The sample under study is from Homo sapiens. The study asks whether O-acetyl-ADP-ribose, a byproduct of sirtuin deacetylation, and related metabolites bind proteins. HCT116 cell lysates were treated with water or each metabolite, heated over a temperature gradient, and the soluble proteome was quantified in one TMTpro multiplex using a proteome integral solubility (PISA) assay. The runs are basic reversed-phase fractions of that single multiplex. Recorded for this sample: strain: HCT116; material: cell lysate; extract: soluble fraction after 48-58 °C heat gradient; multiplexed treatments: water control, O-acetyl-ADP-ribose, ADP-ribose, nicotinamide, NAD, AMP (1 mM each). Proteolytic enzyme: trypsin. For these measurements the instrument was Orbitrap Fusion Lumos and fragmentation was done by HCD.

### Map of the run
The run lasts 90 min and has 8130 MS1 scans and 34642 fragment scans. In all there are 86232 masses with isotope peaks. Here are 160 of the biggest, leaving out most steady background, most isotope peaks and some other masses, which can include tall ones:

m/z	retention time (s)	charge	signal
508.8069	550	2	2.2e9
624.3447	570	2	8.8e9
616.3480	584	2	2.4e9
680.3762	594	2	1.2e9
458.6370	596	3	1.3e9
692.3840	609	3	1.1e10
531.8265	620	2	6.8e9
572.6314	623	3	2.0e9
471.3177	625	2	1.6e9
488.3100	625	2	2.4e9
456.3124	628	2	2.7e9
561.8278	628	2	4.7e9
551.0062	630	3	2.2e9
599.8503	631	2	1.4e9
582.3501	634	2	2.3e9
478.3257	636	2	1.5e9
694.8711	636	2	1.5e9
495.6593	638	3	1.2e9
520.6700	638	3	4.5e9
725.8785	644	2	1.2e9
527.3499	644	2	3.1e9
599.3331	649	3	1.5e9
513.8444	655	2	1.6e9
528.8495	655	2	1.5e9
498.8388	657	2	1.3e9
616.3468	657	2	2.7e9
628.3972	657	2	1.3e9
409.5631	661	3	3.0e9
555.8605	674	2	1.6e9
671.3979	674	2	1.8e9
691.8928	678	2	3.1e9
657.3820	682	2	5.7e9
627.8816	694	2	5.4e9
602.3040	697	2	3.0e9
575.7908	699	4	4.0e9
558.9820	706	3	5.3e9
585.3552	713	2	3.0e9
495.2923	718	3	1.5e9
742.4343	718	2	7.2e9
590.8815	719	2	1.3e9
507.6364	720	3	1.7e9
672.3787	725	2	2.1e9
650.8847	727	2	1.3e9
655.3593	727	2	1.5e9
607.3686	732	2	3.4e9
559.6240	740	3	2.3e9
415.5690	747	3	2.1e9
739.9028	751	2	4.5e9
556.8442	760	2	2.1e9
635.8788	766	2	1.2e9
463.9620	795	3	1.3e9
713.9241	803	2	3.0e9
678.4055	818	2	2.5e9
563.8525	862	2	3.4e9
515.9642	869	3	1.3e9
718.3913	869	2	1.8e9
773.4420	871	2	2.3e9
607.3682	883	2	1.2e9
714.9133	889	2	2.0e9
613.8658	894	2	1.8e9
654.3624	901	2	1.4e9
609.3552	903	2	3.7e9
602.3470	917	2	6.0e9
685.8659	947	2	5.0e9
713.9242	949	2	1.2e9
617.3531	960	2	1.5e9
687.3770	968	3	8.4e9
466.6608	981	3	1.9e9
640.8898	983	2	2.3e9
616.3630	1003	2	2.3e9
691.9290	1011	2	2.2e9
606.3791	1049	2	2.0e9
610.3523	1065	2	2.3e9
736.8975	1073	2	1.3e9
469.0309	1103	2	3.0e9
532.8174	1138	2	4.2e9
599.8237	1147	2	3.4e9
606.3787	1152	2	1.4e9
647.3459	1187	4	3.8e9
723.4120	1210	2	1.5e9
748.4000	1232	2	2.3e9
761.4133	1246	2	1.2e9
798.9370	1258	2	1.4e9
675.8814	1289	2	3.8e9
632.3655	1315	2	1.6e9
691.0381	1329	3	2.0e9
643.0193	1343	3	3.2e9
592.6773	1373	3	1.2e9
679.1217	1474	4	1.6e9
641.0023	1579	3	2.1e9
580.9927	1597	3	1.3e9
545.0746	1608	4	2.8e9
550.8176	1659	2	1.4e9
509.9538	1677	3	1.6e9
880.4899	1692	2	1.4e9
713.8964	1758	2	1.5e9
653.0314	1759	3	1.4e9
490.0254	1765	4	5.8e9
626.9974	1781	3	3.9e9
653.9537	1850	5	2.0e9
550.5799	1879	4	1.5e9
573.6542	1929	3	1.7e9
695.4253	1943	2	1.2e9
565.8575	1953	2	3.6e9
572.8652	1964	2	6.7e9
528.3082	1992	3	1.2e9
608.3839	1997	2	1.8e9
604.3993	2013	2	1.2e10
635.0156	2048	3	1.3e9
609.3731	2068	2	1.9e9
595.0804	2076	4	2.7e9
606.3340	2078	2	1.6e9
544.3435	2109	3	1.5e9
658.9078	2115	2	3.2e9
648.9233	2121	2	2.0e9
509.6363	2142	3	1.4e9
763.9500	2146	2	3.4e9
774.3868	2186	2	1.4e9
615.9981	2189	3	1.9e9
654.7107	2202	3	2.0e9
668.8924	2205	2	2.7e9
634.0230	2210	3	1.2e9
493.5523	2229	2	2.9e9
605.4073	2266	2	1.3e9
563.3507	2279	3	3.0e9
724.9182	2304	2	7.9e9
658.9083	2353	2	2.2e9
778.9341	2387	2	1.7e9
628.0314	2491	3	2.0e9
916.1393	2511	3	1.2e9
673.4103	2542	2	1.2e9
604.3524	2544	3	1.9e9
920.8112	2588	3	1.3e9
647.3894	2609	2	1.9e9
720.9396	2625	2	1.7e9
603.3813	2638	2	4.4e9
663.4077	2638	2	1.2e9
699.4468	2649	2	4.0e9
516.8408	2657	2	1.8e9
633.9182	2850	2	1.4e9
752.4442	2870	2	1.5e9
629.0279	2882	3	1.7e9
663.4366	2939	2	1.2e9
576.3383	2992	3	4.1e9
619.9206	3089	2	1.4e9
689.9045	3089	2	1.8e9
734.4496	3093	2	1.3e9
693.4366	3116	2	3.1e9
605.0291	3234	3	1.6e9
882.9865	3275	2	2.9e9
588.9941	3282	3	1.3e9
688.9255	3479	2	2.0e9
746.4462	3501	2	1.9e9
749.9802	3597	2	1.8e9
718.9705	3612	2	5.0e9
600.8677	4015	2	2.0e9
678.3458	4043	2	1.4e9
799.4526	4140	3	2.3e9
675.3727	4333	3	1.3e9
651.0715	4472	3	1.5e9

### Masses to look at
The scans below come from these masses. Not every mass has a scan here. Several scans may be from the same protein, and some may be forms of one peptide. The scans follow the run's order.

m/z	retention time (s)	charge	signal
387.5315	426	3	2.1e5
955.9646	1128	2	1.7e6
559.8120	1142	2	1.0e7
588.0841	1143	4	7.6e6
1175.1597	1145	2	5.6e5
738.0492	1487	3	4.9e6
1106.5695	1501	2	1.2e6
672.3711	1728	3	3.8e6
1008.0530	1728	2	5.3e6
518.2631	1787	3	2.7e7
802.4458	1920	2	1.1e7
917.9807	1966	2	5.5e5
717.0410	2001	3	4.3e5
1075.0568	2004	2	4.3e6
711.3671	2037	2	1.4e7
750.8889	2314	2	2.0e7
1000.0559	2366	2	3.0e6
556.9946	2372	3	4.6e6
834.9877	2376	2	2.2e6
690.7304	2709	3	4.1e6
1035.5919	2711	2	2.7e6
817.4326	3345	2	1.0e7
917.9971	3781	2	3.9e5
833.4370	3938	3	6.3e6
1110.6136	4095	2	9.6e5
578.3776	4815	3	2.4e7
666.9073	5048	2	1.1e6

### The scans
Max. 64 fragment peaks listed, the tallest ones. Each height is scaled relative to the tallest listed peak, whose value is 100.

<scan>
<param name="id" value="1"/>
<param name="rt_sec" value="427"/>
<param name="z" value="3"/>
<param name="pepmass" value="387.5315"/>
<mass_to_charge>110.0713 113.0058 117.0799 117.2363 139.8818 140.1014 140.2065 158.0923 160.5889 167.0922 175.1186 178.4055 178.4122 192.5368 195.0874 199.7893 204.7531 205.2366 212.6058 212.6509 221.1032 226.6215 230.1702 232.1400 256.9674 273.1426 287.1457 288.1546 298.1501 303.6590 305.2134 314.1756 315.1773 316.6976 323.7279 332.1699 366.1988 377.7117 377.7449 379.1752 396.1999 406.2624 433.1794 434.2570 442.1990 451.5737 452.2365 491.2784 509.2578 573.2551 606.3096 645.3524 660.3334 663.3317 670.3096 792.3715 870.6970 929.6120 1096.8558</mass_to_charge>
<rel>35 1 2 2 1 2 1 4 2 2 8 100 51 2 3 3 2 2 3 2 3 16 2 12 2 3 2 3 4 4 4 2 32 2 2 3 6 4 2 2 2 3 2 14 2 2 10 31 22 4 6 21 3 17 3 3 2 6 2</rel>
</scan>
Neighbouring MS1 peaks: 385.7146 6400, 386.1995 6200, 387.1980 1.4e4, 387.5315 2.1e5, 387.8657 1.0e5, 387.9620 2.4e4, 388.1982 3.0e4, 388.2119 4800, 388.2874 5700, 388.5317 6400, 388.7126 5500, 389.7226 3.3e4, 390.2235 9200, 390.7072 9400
Candidate: (tmtpro)-EGPGHM(ox)GR
Assignment confidence: 99%
Protein: Dynamin-binding protein (DNMBP, Q6XZF7)
Interpreted peaks: 110.07 imm(H), 315.18 y3-CH4SO, 491.28 b2, 509.26 y5-CH4SO, 645.35 b4, 663.33 y7-CH4SO, 434.26 b1, 232.14 y2, 452.24 y4-CH4SO, 175.12 y1, 606.31 y6-CH4SO, 366.20 prec-CH4SO+++, 573.26 y5, 158.09 y1-NH3, 305.21 tag ion, 406.26 a1, 670.31 y6, 379.18 y3

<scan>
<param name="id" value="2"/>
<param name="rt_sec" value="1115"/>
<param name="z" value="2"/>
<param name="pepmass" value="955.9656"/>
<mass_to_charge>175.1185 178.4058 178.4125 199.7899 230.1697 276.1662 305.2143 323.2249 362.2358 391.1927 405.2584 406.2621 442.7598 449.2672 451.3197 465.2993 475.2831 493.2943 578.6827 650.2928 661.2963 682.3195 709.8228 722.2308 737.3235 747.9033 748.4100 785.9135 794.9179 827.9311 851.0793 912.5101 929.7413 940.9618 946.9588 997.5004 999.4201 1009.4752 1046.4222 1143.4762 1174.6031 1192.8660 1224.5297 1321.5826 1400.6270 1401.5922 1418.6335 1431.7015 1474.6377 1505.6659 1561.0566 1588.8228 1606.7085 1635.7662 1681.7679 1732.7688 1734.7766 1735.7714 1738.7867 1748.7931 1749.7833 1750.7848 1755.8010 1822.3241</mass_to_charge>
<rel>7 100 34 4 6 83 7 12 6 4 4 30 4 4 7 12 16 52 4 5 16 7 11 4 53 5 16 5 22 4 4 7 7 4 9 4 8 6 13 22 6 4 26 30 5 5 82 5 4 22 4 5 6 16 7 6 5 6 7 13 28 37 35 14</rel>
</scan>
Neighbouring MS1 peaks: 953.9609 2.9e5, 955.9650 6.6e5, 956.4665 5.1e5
Candidate: (tmtpro)-TSPPPQFDSC(cam)VDTR
Assignment confidence: 99%
Protein: Zinc finger CCCH-type antiviral protein 1 (ZC3HAV1, Q7Z2W4)
Interpreted peaks: 276.17 y2, 1418.63 y12, 737.32 y6, 493.29 b2, 1321.58 y11, 406.26 b1, 1224.53 y10, 1505.67 y13, 475.28 b2-H2O, 1635.77 b12, 661.30 y11++, 465.30 a2, 709.82 y12++, 946.96 prec-H2O++, 999.42 y8, 912.51 b6, 175.12 y1, 305.21 tag ion, 682.32 int PPPQFD, 1174.60 b8, 650.29 y5, 1400.63 y12-H2O, 391.19 y3

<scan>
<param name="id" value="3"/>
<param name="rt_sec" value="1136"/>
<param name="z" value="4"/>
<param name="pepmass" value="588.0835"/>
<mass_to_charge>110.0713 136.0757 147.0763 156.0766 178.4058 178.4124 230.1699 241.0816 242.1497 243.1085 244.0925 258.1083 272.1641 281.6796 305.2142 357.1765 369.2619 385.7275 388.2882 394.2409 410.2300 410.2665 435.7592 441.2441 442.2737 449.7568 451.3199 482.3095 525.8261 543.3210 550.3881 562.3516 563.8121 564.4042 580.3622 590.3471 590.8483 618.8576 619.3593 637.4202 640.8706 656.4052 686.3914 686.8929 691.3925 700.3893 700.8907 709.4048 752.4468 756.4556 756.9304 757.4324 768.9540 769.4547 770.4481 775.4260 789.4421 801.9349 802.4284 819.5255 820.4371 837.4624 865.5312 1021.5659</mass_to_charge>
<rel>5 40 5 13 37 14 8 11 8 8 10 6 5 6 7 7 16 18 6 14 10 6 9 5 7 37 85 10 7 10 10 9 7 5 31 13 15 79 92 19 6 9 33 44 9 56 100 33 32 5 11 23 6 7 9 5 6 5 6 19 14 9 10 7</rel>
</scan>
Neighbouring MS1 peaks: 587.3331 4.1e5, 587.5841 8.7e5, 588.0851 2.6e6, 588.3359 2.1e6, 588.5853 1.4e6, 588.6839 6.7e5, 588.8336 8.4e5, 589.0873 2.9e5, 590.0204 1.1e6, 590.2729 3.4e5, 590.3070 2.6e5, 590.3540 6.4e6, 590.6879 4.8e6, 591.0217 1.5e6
Candidate: (tmtpro)-K(tmtpro)PESEGYLQEEK(tmtpro)
Assignment confidence: 99%
Protein: Centrosomal protein of 55 kDa (CEP55, Q53EZ4)
Interpreted peaks: 619.36 b6++ M+1, 451.32 y1, 618.86 b6++, 700.39 b7++, 136.08 imm(Y), 709.40 y3, 580.36 y2, 369.26 b1++, 590.85 b5++ M+1, 820.44 y4-NH3, 590.35 b5++, 756.93 b8++, 482.31 b3++, 410.23 y4-H2O++, 691.39 y3-H2O, 837.46 y4, 562.35 y2-H2O, 305.21 tag ion, 525.83 b4++, 281.68 y2-H2O++

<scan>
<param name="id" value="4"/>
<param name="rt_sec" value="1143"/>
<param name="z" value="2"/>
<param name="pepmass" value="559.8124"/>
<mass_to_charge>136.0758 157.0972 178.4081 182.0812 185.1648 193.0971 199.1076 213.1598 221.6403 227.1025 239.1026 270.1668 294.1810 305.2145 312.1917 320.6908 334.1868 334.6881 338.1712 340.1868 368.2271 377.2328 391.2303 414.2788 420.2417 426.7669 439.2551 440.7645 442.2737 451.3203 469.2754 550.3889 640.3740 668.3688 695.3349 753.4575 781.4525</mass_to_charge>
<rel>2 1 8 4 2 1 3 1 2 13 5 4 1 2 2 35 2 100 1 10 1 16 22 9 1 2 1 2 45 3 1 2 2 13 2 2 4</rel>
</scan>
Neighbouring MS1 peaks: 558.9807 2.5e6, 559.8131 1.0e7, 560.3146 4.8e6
Candidate: (tmtpro)-HPEIVGY
Assignment confidence: 98%
Protein: Dynamin-binding protein (DNMBP, Q6XZF7)
Interpreted peaks: 442.27 b1, 391.23 b4++, 668.37 b3, 340.19 int PEI, 414.28 a1, 239.10 y2, 781.45 b4, 182.08 y1, 753.46 a4, 305.21 tag ion, 136.08 imm(Y), 640.37 a3, 440.76 b5++, 469.28 b6++, 439.26 int PEIV, 338.17 y3

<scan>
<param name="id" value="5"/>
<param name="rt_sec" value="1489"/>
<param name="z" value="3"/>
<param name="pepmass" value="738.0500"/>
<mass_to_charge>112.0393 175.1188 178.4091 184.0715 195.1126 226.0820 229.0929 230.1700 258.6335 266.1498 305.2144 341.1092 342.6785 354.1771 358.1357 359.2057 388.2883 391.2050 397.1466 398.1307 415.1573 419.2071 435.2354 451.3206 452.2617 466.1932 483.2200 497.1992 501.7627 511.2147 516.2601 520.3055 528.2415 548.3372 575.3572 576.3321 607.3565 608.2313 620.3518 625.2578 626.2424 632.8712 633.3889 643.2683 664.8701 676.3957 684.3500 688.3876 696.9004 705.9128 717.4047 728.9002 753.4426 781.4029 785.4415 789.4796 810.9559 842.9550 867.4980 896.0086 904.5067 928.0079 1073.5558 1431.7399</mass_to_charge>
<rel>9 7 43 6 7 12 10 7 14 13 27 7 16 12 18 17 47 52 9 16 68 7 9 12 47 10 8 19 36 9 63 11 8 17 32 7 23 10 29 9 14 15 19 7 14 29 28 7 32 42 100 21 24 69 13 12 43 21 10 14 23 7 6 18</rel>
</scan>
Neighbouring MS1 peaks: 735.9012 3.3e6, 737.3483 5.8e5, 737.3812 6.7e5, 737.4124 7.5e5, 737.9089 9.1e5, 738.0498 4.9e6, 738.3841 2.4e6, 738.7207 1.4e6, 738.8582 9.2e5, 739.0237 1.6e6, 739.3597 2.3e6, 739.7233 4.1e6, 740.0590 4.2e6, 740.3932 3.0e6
Candidate: (ac)-SNNGLDIQDK(tmtpro)PPAPPM(ox)R
Assignment confidence: 99%
Protein: Serine/threonine-protein kinase PAK 1 (PAK1, Q13153)
Interpreted peaks: 717.40 y7-CH4SO, 781.40 y7, 415.16 b4, 516.26 y4, 391.21 y7++, 452.26 y4-CH4SO, 810.96 y12-CH4SO++, 575.36 y8-CH4SO++, 696.90 y10-CH4SO++, 620.35 y6-CH4SO, 676.40 int QDK(tmtpro), 684.35 y6, 305.21 tag ion, 753.44 y11-CH4SO++, 607.36 y8++, 728.90 y10++, 842.96 y12++, 1431.74 b10, 358.14 b3, 548.34 int DK(tmtpro), 359.21 y7-CH4SO++, 342.68 y6++, 398.13 b4-NH3, 632.87 y9-CH4SO++, 896.01 y14-CH4SO++, 258.63 y4++, 626.24 b6-NH3, 664.87 y9++, 785.44 y11++, 266.15 int PPA, 789.48 int IQDK(tmtpro), 226.08 b2-H2O, 229.09 int NN, 625.26 b6-H2O, 397.15 b4-H2O, 511.21 b5-NH3, 528.24 b5, 341.11 b3-NH3, 419.21 y3, 643.27 b6, 195.11 int PP, 175.12 y1, 928.01 y14++

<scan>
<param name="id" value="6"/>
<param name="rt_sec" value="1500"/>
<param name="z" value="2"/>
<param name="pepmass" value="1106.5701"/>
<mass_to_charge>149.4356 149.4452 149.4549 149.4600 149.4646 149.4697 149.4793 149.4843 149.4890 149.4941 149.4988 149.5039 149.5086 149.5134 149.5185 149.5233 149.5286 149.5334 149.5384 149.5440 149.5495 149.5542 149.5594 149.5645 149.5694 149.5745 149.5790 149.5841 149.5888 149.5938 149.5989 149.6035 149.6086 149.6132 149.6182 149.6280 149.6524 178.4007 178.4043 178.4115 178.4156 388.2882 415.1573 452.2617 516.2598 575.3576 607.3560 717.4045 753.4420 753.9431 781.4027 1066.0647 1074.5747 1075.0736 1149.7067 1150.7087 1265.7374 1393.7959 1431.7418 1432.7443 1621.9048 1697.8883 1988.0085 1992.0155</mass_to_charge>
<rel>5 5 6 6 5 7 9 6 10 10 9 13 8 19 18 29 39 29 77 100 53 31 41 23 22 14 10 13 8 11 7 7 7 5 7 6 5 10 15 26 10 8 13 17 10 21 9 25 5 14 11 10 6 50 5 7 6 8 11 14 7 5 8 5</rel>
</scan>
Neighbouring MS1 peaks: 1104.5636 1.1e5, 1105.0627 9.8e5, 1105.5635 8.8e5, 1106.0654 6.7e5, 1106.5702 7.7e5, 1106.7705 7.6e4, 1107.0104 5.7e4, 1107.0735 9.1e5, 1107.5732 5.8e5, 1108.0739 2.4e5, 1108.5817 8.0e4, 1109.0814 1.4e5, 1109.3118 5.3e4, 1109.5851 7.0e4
Same neutral mass as scan 5, at another charge and at about the same time. Shared peaks include scan 5's b4, b10, y4, y7 and y8++.
Candidate: (ac)-SNNGLDIQDK(tmtpro)PPAPPM(ox)R
Assignment confidence: 90%
Protein: Serine/threonine-protein kinase PAK 1 (PAK1, Q13153)
Interpreted peaks: 717.40 y7-CH4SO, 575.36 y8-CH4SO++, 452.26 y4-CH4SO, 1432.74 b10 M+1, 415.16 b4, 1431.74 b10, 781.40 y7, 516.26 y4, 607.36 y8++, 1150.71 y8-CH4SO M+1, 1074.57 prec-CH4SO++, 1149.71 y8-CH4SO

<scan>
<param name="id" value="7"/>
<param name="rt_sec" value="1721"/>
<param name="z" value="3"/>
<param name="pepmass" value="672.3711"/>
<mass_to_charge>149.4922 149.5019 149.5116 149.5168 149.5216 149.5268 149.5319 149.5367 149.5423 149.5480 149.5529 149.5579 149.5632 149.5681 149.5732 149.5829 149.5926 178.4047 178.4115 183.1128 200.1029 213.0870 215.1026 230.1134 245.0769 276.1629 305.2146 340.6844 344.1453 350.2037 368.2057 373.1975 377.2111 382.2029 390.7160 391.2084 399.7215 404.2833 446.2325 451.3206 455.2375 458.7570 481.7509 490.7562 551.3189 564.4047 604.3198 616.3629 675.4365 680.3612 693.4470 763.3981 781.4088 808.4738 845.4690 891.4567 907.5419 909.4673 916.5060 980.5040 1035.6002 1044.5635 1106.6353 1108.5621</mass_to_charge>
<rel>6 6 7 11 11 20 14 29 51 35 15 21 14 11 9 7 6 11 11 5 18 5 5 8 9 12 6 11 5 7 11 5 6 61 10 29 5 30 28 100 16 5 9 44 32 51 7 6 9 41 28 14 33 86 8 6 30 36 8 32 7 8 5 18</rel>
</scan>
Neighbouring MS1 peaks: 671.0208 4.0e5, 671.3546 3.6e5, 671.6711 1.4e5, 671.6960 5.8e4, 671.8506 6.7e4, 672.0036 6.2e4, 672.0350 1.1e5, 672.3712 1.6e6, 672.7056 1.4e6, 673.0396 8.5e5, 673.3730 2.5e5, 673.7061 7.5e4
Candidate: (tmtpro)-VM(ox)ETQAQVDELK(tmtpro)
Assignment confidence: 99%
Protein: Vesicle-associated membrane protein 7 (VAMP7, P51809)
Interpreted peaks: 451.32 y1, 808.47 y4, 564.40 y2, 680.36 b3, 909.47 b5, 781.41 b4, 551.32 b2, 980.50 b6, 907.54 y5, 404.28 b1, 693.45 y3, 1108.56 b7, 200.10 int QA, 763.40 b4-H2O, 245.08 int DE, 675.44 y3-H2O, 845.47 b5-CH4SO, 916.51 b6-CH4SO, 230.11 int TQ, 1044.56 b7-CH4SO, 1035.60 y6, 616.36 b3-CH4SO, 305.21 tag ion, 891.46 b5-H2O, 1106.64 y7, 215.10 int VD, 344.15 int VDE

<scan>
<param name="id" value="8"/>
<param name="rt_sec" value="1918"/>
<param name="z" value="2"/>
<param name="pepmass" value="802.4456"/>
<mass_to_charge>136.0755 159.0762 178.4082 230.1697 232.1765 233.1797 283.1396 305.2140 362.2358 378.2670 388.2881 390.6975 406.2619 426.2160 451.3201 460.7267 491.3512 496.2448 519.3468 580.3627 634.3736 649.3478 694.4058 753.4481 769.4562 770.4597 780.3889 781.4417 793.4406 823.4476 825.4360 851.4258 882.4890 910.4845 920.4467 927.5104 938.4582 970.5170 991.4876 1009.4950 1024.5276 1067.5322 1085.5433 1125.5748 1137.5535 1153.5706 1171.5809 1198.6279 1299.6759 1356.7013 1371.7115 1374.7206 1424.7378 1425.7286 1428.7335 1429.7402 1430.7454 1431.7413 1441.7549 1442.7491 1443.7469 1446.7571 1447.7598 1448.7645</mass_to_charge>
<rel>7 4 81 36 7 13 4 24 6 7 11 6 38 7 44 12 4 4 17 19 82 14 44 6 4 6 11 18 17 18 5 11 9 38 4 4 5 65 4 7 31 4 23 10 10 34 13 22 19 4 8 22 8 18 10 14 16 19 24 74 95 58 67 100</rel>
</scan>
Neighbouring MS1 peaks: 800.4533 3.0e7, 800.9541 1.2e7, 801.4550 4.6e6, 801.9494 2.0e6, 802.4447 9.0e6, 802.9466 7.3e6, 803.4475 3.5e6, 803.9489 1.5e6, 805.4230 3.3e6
Candidate: (tmtpro)-TLDFENEK(tmtpro)
Assignment confidence: 99%
Protein: Centrosomal protein of 55 kDa (CEP55, Q53EZ4)
Interpreted peaks: 634.37 b3, 970.52 y5, 451.32 y1, 694.41 y3, 910.48 b5, 406.26 b1, 1153.57 b7, 1024.53 b6, 305.21 tag ion, 1085.54 y6, 1198.63 y7, 580.36 y2, 781.44 b4, 823.45 y4, 793.44 prec-H2O++, 519.35 b2, 1125.57 a7, 882.49 a5, 378.27 a1, 753.45 a4, 491.35 a2, 1067.53 y6-H2O

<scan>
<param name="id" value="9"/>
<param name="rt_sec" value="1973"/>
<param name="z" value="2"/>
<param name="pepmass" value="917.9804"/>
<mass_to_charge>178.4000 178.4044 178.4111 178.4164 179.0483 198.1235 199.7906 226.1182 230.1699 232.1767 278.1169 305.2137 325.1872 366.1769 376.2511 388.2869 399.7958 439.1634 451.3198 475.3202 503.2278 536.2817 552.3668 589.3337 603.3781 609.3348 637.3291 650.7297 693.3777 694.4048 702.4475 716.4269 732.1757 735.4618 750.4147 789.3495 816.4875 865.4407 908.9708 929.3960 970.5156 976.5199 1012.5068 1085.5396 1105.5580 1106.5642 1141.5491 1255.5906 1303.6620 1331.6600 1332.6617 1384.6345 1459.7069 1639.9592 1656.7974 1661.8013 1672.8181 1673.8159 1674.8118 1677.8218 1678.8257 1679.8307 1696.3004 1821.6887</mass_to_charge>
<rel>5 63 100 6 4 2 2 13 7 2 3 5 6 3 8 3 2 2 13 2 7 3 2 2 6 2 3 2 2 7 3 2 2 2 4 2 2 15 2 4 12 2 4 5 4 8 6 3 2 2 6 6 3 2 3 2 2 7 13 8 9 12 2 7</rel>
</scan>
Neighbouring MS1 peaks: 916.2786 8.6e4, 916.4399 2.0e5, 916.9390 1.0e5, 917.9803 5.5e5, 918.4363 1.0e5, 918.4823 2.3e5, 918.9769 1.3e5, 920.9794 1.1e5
Against scan 8, the neutral mass is about 231.07 Da heavier. Shared peaks include that scan's y1, y3, y5 and y6. Moved by the same mass: scan 8's b1 to 637.33 (b3 here), b2 to 750.41 (b4 here), b3 to 865.44 (b5 here), b4 to 1012.51 (b6 here), b5 to 1141.55 (b7 here).
Candidate: (tmtpro)-AC(cam)TLDFENEK(tmtpro)
Assignment confidence: 99%
Protein: Centrosomal protein of 55 kDa (CEP55, Q53EZ4)
Interpreted peaks: 865.44 b5, 451.32 y1, 970.52 y5, 376.25 b1, 694.40 y3, 1141.55 b7, 1384.63 b9, 1085.54 y6, 305.21 tag ion, 1012.51 b6, 750.41 b4, 1255.59 b8, 637.33 b3, 536.28 b2, 1459.71 y9, 609.33 a3, 908.97 prec-H2O++

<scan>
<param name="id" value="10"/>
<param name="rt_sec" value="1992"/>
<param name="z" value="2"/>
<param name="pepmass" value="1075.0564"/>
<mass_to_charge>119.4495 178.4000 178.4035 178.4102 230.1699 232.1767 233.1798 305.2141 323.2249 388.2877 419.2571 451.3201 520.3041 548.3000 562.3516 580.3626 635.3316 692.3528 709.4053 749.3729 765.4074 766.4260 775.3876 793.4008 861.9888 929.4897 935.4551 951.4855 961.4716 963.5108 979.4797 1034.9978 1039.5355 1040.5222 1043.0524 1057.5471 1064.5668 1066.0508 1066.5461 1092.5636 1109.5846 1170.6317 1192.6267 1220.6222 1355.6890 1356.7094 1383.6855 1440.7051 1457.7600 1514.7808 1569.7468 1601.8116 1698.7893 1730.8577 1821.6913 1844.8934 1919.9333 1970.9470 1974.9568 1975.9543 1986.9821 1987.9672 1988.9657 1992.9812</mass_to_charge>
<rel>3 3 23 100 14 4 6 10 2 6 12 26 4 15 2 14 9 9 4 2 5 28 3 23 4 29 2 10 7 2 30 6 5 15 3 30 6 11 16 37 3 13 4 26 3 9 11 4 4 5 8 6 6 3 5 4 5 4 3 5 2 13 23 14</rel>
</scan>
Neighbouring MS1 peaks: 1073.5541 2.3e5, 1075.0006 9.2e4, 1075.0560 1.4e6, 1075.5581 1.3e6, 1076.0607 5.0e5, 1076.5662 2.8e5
Candidate: (tmtpro)-NESGTWIQYGEEK(tmtpro)
Assignment confidence: 99%
Protein: Zinc finger CCCH-type antiviral protein 1 (ZC3HAV1, Q7Z2W4)
Interpreted peaks: 1092.56 b7, 1057.55 y6, 979.48 b6, 929.49 y5, 766.43 y4, 1220.62 b8, 451.32 y1, 793.40 b5, 1066.55 prec-NH3++, 548.30 b2, 1040.52 y6-NH3, 580.36 y2, 1170.63 y7, 419.26 b1, 1383.69 b9, 1066.05 prec-H2O++, 951.49 a6, 305.21 tag ion, 1356.71 y8, 635.33 b3, 692.35 b4, 1569.75 b11, 961.47 b6-H2O, 1698.79 b12, 1601.81 y11, 1064.57 a7, 765.41 a5, 1514.78 y10, 1039.54 y6-H2O, 1440.71 b10, 709.41 y3, 1192.63 a8, 520.30 a2, 1457.76 y9, 775.39 b5-H2O, 1730.86 y12, 1355.69 a9, 562.35 y2-H2O

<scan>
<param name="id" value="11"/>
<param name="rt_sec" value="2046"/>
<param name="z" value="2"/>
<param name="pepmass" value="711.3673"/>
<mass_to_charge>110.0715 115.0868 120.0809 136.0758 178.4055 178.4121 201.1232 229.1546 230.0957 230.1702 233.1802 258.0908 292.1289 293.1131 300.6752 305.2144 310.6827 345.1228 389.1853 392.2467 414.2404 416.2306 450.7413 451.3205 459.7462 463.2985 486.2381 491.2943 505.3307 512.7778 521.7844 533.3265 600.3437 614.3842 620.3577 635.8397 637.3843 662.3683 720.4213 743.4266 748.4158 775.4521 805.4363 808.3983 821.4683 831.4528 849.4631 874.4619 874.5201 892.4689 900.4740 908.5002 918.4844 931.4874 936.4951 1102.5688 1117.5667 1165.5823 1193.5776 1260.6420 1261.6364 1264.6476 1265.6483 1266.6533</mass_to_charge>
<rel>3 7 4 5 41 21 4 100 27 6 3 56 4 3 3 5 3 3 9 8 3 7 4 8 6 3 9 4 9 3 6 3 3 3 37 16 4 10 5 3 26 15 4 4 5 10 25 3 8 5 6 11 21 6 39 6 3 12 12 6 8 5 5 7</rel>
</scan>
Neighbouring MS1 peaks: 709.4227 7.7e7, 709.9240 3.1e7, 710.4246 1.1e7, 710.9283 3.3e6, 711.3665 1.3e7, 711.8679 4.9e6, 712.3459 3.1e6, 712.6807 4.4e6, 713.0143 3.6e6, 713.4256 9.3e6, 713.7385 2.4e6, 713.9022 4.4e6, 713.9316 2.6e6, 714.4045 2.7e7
Candidate: (tmtpro)-SLDQTSPC(cam)PL
Assignment confidence: 99%
Protein: Dynamin-binding protein (DNMBP, Q6XZF7)
Interpreted peaks: 229.15 y2, 258.09 int PC(cam), 936.50 b6, 620.36 b3, 230.10 int PC(cam)-CO, 748.42 b4, 849.46 b5, 918.48 b6-H2O, 1165.58 a8, 1193.58 b8, 908.50 a6, 831.45 b5-H2O, 505.33 b2, 486.24 y4, 389.19 y3, 392.25 b1, 305.21 tag ion, 720.42 a4, 821.47 a5, 345.12 int SPC(cam)

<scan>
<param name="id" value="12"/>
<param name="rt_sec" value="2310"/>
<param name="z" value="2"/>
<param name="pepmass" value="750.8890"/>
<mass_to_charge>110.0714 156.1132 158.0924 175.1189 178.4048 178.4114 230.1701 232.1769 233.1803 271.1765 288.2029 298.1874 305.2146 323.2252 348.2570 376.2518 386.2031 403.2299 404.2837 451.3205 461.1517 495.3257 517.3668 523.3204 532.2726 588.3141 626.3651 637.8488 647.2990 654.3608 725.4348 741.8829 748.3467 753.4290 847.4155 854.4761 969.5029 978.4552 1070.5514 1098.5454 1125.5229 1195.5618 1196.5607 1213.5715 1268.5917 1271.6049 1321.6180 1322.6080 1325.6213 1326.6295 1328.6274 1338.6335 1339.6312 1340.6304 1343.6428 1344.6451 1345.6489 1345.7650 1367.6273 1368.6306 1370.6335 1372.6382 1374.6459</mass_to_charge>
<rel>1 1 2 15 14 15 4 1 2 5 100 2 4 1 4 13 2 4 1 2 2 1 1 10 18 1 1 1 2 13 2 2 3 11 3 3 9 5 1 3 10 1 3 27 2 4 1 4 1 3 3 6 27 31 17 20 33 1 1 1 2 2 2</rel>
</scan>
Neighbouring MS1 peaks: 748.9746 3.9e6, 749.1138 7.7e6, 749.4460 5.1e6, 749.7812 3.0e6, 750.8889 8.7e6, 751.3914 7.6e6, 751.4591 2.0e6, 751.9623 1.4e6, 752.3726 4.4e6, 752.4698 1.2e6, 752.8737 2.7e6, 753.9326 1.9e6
Candidate: (tmtpro)-AFMVTDEDIR
Assignment confidence: 99%
Protein: Methyl-CpG-binding domain protein 3 (MBD3, O95983)
Interpreted peaks: 288.20 y2, 1213.57 b8, 532.27 y4, 175.12 y1, 654.36 b3, 376.25 b1, 753.43 b4, 1125.52 y9, 523.32 b2, 969.50 b6, 978.46 y8, 271.18 y2-NH3, 403.23 y3, 305.21 tag ion, 348.26 a1, 1098.55 b7, 854.48 b5, 847.42 y7, 748.35 y6, 461.15 int TDED, 741.88 prec-H2O++, 647.30 y5, 725.43 a4, 158.09 y1-NH3, 386.20 y3-NH3, 626.37 a3, 495.33 a2, 1070.55 a7, 1195.56 b8-H2O

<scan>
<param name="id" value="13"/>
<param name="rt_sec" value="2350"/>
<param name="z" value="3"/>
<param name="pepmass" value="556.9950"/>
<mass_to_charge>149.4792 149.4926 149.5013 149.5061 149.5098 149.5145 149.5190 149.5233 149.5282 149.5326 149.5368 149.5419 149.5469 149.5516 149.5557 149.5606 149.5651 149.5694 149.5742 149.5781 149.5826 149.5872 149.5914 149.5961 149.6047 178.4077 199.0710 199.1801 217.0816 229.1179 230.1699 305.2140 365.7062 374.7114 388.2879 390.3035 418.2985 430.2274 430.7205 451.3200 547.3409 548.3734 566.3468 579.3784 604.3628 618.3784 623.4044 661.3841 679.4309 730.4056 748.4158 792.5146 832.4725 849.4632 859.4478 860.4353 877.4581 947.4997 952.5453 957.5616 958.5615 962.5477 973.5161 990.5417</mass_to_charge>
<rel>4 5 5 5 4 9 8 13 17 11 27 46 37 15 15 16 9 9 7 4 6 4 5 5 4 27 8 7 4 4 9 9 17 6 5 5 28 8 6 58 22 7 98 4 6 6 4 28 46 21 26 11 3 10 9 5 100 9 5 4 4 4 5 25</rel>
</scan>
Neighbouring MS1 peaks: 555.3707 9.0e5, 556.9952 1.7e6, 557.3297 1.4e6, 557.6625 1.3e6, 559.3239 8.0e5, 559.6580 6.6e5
Candidate: (tmtpro)-IENSELLDK(tmtpro)
Assignment confidence: 99%
Protein: Zinc finger CCCH-type antiviral protein 1 (ZC3HAV1, Q7Z2W4)
Interpreted peaks: 877.46 b5, 566.35 y2, 451.32 y1, 679.43 y3, 661.38 b3, 418.30 b1, 748.42 b4, 990.54 b6, 547.34 b2, 730.41 b4-H2O, 792.51 y4, 849.46 a5, 859.45 b5-H2O, 305.21 tag ion, 199.07 int SE-H2O, 860.44 b5-NH3, 973.52 b6-NH3, 390.30 a1, 217.08 int SE, 962.55 a6, 229.12 int LD

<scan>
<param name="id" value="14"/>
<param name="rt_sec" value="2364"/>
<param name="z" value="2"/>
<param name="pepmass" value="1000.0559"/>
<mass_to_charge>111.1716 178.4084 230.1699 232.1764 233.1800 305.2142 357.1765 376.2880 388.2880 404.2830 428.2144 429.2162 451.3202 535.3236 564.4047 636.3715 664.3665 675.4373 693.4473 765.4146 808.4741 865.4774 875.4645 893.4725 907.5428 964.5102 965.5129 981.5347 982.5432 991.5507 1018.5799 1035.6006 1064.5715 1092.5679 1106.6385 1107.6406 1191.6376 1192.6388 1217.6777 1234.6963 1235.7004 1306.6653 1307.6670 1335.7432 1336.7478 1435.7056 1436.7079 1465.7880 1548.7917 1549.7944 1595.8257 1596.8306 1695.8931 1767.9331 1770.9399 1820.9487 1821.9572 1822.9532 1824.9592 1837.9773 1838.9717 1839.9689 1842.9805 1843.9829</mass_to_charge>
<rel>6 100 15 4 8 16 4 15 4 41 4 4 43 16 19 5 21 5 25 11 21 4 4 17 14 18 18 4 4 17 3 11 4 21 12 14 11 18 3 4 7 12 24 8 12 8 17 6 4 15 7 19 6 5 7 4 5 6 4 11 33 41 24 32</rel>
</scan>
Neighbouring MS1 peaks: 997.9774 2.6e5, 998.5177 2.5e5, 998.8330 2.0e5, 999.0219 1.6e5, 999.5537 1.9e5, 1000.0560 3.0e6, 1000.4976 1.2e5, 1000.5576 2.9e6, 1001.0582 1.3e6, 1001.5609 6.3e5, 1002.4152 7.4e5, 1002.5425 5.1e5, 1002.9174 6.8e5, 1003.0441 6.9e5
Relative to scan 7, the neutral mass is about 15.99 Da lighter. Recurring here: that scan's b1, y1, y2, y3, y4, y5, y6 and y7. Moved by the same mass: that scan's b2 to 535.32, b3 to 664.37, b4 to 765.41, b5 to 893.47, b6 to 964.51.
Candidate: (tmtpro)-VMETQAQVDELK(tmtpro)
Assignment confidence: 99%
Protein: Vesicle-associated membrane protein 7 (VAMP7, P51809)
Interpreted peaks: 451.32 y1, 404.28 b1, 693.45 y3, 808.47 y4, 1092.57 b7, 664.37 b3, 564.40 y2, 965.51 b6 M+1, 964.51 b6, 991.55 prec-NH3++, 893.47 b5, 535.32 b2, 305.21 tag ion, 376.29 a1, 1107.64 y7 M+1, 907.54 y5, 1306.67 b9, 1336.75 y9 M+1, 1106.64 y7, 1191.64 b8, 1035.60 y6, 765.41 b4, 1435.71 b10, 1335.74 y9, 1595.83 y11, 675.44 y3-H2O, 636.37 a3, 1234.70 y8, 1548.79 b11, 875.46 b5-H2O, 865.48 a5, 1064.57 a7, 1018.58 y6-NH3, 1217.68 y8-NH3

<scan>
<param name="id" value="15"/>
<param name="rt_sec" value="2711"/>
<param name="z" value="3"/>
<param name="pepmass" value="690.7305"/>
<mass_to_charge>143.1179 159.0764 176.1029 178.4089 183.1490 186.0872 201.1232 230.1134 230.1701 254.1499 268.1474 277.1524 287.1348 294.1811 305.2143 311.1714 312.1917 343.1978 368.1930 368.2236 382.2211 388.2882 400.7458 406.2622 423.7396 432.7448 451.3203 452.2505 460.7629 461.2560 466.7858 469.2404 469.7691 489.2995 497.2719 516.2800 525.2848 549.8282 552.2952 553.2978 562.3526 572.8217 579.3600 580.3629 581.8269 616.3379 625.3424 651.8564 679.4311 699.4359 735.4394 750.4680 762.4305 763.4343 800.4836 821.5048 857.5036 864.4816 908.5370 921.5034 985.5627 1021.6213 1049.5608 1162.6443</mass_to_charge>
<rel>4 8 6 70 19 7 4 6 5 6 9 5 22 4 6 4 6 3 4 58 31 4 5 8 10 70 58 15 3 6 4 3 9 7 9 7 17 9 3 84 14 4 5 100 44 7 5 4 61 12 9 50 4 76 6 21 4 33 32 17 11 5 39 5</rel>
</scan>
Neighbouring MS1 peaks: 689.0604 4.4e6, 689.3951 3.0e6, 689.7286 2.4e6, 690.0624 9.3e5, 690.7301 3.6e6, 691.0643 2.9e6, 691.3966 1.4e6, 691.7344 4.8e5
Candidate: (tmtpro)-TM(ox)PITGQLSAAVEK(tmtpro)
Assignment confidence: 99%
Protein: Methyl-CpG-binding domain protein 3 (MBD3, O95983)
Interpreted peaks: 580.36 y2, 553.30 b2, 763.43 b4, 679.43 y3, 451.32 y1, 750.47 y4, 1049.56 b7, 864.48 b5, 908.54 y6, 287.13 int TGQ, 821.50 y5, 921.50 b6, 562.35 y2-H2O, 699.44 b4-CH4SO, 985.56 b7-CH4SO, 735.44 a4, 497.27 int PITGQ, 406.26 b1, 159.08 int TG, 186.09 int GQ, 489.30 b2-CH4SO, 305.21 tag ion, 312.19 int PIT, 230.11 int SAA, 800.48 b5-CH4SO, 1021.62 y7, 1162.64 b8, 201.12 int LS, 857.50 b6-CH4SO, 294.18 int PIT-H2O, 343.20 int LSAA

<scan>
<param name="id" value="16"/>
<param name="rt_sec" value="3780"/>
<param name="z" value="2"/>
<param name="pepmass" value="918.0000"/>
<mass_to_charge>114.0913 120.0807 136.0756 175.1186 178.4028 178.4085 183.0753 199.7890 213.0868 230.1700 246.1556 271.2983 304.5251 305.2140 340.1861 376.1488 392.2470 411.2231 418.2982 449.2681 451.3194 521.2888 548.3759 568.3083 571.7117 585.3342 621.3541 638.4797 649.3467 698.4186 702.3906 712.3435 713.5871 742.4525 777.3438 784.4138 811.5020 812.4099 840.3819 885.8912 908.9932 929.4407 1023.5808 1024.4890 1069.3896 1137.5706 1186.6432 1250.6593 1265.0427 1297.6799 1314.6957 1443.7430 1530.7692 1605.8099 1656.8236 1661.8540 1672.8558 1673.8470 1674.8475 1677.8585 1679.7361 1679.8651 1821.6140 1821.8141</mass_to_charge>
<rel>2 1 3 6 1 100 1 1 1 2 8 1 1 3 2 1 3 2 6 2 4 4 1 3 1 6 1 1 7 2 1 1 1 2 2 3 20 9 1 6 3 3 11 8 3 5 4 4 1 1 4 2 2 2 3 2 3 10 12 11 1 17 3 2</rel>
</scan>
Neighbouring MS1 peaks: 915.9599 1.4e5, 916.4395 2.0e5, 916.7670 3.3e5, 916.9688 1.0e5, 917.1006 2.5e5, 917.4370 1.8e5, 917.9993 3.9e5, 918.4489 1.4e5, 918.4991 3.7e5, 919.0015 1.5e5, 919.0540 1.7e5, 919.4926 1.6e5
Candidate: (tmtpro)-SEQYPDLLPLEAR
Assignment confidence: 99%
Protein: Dynamin-binding protein (DNMBP, Q6XZF7)
Interpreted peaks: 811.50 y7, 1023.58 y9, 812.41 b4, 1024.49 b6, 246.16 y2, 649.35 b3, 585.33 y5, 175.12 y1, 1137.57 b7, 1250.66 b8, 1314.70 y11, 1186.64 y10, 521.29 b2, 136.08 imm(Y), 908.99 prec-H2O++, 305.21 tag ion, 784.41 a4, 568.31 y5-NH3, 392.25 b1, 698.42 y6, 340.19 int PLE, 1443.74 y12, 411.22 int PLEA, 376.15 int YPD, 621.35 a3, 1297.68 y11-NH3

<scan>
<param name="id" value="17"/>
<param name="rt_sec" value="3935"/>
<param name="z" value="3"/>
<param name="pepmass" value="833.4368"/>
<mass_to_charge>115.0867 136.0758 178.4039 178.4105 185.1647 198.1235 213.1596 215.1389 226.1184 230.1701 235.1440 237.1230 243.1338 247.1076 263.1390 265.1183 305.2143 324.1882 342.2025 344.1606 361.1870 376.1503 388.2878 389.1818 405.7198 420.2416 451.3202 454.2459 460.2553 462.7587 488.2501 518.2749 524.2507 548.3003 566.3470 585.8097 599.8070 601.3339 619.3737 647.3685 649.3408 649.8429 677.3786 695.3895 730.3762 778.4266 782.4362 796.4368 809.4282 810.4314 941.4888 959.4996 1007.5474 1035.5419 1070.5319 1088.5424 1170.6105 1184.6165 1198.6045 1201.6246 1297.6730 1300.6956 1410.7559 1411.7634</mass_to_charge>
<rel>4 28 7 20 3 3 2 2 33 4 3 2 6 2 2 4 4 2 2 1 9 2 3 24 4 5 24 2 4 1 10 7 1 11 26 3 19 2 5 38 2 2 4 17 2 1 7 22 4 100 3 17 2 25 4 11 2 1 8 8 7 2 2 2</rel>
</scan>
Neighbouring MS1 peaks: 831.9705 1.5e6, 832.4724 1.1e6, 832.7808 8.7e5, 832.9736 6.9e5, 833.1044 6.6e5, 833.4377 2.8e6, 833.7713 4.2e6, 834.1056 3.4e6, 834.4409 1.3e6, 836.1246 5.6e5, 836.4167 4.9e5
Candidate: (tmtpro)-DQVYPQYVIEYTEDK(tmtpro)
Assignment confidence: 99%
Protein: Zinc finger CCCH-type antiviral protein 1 (ZC3HAV1, Q7Z2W4)
Interpreted peaks: 810.43 b4, 647.37 b3, 226.12 int PQ, 136.08 imm(Y), 566.35 y2, 1035.54 b6, 389.18 int YPQ, 451.32 y1, 796.44 y4, 695.39 y3, 959.50 y5, 1088.54 y6, 548.30 b2, 488.25 int QVYP, 1198.60 b7, 1201.62 y7, 1297.67 b8, 782.44 a4, 243.13 int IE, 420.24 b1, 619.37 a3, 1070.53 y6-H2O, 677.38 y3-H2O, 305.21 tag ion, 265.12 int YT, 235.14 int VY-CO, 198.12 int PQ-CO, 185.16 int VI-CO, 941.49 y5-H2O, 1300.70 y8, 730.38 int PQYVIE, 1170.61 a7, 263.14 int VY, 215.14 int IE-CO, 213.16 int VI, 1007.55 a6, 601.33 int PQYVI, 247.11 int YT-H2O, 1411.76 b9 M+1, 237.12 int YT-CO, 342.20 int VIE, 1410.76 b9, 778.43 y4-H2O

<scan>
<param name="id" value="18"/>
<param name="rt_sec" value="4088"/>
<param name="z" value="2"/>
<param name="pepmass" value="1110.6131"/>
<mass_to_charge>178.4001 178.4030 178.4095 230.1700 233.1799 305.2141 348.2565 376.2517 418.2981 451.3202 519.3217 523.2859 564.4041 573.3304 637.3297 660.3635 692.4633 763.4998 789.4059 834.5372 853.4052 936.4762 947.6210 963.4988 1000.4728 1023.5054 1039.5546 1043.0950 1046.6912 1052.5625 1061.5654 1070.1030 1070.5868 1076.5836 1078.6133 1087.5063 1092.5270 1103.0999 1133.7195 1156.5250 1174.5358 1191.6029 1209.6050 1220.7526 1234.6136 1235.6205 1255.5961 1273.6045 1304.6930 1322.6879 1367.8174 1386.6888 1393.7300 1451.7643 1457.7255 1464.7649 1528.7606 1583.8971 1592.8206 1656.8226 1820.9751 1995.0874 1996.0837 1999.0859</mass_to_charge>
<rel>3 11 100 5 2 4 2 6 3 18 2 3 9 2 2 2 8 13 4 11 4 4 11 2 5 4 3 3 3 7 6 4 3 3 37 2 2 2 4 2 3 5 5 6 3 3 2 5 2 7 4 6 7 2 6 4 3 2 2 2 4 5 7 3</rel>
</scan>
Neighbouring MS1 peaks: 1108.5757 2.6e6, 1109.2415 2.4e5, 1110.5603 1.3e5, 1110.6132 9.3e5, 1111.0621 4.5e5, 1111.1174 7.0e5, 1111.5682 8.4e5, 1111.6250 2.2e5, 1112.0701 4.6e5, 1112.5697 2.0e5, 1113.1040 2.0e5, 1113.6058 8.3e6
Candidate: (tmtpro)-AM(ox)NSEFSSVLAAQLK(tmtpro)
Assignment confidence: 99%
Protein: Vesicle-associated membrane protein 7 (VAMP7, P51809)
Interpreted peaks: 1078.61 prec-CH4SO++, 451.32 y1, 763.50 y4, 947.62 y6, 834.54 y5, 564.40 y2, 692.46 y3, 1322.69 b10-CH4SO, 1393.73 b11-CH4SO, 1220.75 y9, 376.25 b1, 1457.73 b11, 1386.69 b10, 1209.61 b9-CH4SO, 1273.60 b9, 1000.47 b6, 936.48 b6-CH4SO, 305.21 tag ion, 1133.72 y8, 1464.76 b12-CH4SO, 853.41 b5, 789.41 b5-CH4SO, 1023.51 b7-CH4SO, 1367.82 y10, 1174.54 b8, 523.29 b2, 1528.76 b12, 1046.69 y7, 637.33 b3, 1156.53 b8-H2O, 1255.60 b9-H2O, 1592.82 b13-CH4SO, 660.36 b4-CH4SO, 1583.90 y12, 573.33 b3-CH4SO, 1087.51 b7, 1656.82 b13, 348.26 a1

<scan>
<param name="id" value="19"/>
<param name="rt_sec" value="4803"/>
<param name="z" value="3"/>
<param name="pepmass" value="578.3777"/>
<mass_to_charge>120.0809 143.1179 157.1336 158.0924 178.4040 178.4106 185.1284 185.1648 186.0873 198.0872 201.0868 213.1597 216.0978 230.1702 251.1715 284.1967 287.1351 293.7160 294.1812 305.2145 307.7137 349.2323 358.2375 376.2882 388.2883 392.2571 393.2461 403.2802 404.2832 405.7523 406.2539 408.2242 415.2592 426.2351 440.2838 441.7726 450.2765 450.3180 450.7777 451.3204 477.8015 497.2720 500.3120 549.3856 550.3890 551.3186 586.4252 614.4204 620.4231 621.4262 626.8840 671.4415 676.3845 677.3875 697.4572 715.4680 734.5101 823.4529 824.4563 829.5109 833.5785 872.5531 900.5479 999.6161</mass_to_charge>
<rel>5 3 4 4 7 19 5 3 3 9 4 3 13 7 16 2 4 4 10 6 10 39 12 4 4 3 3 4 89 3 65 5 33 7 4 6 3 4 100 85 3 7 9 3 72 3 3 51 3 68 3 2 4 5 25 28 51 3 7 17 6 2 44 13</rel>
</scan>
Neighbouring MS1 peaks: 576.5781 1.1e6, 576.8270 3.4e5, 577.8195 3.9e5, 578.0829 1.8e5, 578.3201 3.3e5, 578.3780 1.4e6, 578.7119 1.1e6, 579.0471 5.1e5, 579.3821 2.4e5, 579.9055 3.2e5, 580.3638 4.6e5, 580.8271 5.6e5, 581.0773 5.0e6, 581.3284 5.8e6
Candidate: (tmtpro)-VPLTNAVLAVK(tmtpro)
Assignment confidence: 99%
Protein: Dynamin-binding protein (DNMBP, Q6XZF7)
Interpreted peaks: 404.28 b1, 451.32 y1, 550.39 y2, 621.43 y3, 614.42 b3, 734.51 y4, 900.55 b6, 715.47 b4, 697.46 b4-H2O, 829.51 b5, 216.10 int TN, 999.62 b7, 198.09 int TN-H2O, 426.24 int PLTN, 497.27 int PLTNA, 833.58 y5, 305.21 tag ion, 185.13 int LA, 158.09 int NA-CO, 287.14 int TNA, 157.13 int LA-CO, 376.29 a1, 186.09 int NA, 185.16 int VL-CO, 213.16 int VL, 586.43 a3, 872.55 a6, 284.20 int AVL

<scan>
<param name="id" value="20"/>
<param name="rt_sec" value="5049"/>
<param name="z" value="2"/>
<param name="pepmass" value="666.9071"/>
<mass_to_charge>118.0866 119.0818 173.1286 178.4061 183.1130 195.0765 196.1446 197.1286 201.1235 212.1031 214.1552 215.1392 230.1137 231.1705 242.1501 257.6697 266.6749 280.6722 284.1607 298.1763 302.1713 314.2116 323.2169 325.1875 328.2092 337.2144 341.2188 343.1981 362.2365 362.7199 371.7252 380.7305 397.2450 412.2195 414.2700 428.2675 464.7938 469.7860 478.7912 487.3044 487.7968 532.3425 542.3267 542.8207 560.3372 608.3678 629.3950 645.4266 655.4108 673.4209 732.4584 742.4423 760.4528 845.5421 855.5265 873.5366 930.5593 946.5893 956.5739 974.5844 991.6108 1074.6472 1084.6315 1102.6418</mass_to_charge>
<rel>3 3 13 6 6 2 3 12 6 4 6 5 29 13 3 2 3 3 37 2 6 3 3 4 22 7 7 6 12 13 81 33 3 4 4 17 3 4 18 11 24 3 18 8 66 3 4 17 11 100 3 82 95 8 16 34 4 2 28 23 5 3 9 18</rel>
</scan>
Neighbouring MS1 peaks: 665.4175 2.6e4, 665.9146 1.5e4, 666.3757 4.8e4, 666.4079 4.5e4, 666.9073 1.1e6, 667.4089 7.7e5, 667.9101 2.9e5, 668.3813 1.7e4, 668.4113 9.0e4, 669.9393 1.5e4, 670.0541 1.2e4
Candidate: (tmtpro)-GPTISLTQIV
Assignment confidence: 99%
Protein: V-type proton ATPase subunit S1 (ATP6AP1, Q15904)
Interpreted peaks: 673.42 b4, 760.45 b5, 742.44 b5-H2O, 560.34 b3, 284.16 int TIS-H2O, 873.54 b6, 230.11 int TQ, 956.57 b7-H2O, 974.58 b7, 542.33 b3-H2O, 1102.64 b8, 645.43 a4, 855.53 b6-H2O, 231.17 y2, 173.13 int IS-CO, 197.13 int TI-H2O, 362.24 b1, 655.41 b4-H2O, 1084.63 b8-H2O, 845.54 a6, 341.22 y3-H2O, 214.16 int QI-CO, 343.20 int LTQ, 302.17 int TIS, 183.11 int IS-H2O, 201.12 int IS, 215.14 int TI, 212.10 int TQ-H2O, 325.19 int LTQ-H2O, 118.09 y1, 1074.65 a8, 242.15 int QI, 532.34 a3, 732.46 a5, 946.59 a7

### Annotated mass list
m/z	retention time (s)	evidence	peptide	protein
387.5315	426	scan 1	(tmtpro)-EGPGHM(ox)GR	DNMBP
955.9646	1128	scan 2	(tmtpro)-TSPPPQFDSC(cam)VDTR	ZC3HAV1
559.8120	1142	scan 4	(tmtpro)-HPEIVGY	DNMBP
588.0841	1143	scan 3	(tmtpro)-K(tmtpro)PESEGYLQEEK(tmtpro)	CEP55
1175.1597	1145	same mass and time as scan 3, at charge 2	(tmtpro)-K(tmtpro)PESEGYLQEEK(tmtpro)	CEP55
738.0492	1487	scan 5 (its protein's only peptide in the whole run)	(ac)-SNNGLDIQDK(tmtpro)PPAPPM(ox)R	PAK1 (rests on one peptide)
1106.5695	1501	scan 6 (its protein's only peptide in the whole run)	(ac)-SNNGLDIQDK(tmtpro)PPAPPM(ox)R	PAK1 (rests on one peptide)
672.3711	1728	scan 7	(tmtpro)-VM(ox)ETQAQVDELK(tmtpro)	VAMP7
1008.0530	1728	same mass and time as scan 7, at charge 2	(tmtpro)-VM(ox)ETQAQVDELK(tmtpro)	VAMP7
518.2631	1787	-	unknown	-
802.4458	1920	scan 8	(tmtpro)-TLDFENEK(tmtpro)	CEP55
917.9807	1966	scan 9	(tmtpro)-AC(cam)TLDFENEK(tmtpro)	CEP55
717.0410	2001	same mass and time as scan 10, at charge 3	(tmtpro)-NESGTWIQYGEEK(tmtpro)	ZC3HAV1
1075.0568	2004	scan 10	(tmtpro)-NESGTWIQYGEEK(tmtpro)	ZC3HAV1
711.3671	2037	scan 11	(tmtpro)-SLDQTSPC(cam)PL	DNMBP
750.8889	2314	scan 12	(tmtpro)-AFMVTDEDIR	MBD3
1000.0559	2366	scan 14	(tmtpro)-VMETQAQVDELK(tmtpro)	VAMP7
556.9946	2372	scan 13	(tmtpro)-IENSELLDK(tmtpro)	ZC3HAV1
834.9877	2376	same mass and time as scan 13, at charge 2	(tmtpro)-IENSELLDK(tmtpro)	ZC3HAV1
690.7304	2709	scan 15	(tmtpro)-TM(ox)PITGQLSAAVEK(tmtpro)	MBD3
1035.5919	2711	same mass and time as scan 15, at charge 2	(tmtpro)-TM(ox)PITGQLSAAVEK(tmtpro)	MBD3
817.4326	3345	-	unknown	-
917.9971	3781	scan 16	(tmtpro)-SEQYPDLLPLEAR	DNMBP
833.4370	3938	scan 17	(tmtpro)-DQVYPQYVIEYTEDK(tmtpro)	ZC3HAV1
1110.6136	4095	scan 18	(tmtpro)-AM(ox)NSEFSSVLAAQLK(tmtpro)	VAMP7
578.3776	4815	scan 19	(tmtpro)-VPLTNAVLAVK(tmtpro)	DNMBP
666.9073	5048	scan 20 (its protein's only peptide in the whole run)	(tmtpro)-GPTISLTQIV	ATP6AP1 (rests on one peptide)

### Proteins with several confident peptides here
- Scans 1, 4, 11, 16 and 19: 5 peptides of Dynamin-binding protein (DNMBP, Q6XZF7). These scans cover residues 440-452, 676-693, 948-958 and 1471-1477 of its 1577 residues.
- Scans 2, 10, 13 and 17: 4 peptides of Zinc finger CCCH-type antiviral protein 1 (ZC3HAV1, Q7Z2W4). These scans cover residues 613-625, 762-770, 858-871 and 883-897 of its 902 residues.
- Scans 3, 8 and 9: 3 peptides of Centrosomal protein of 55 kDa (CEP55, Q53EZ4). These scans cover residues 222-233 and 358-367 of its 464 residues.
- Scans 7, 14 and 18: 2 peptides of Vesicle-associated membrane protein 7 (VAMP7, P51809). These scans cover residues 101-115 and 126-137 of its 220 residues.
- Scans 12 and 15: 2 peptides of Methyl-CpG-binding domain protein 3 (MBD3, O95983). These scans cover residues 189-202 and 217-226 of its 291 residues.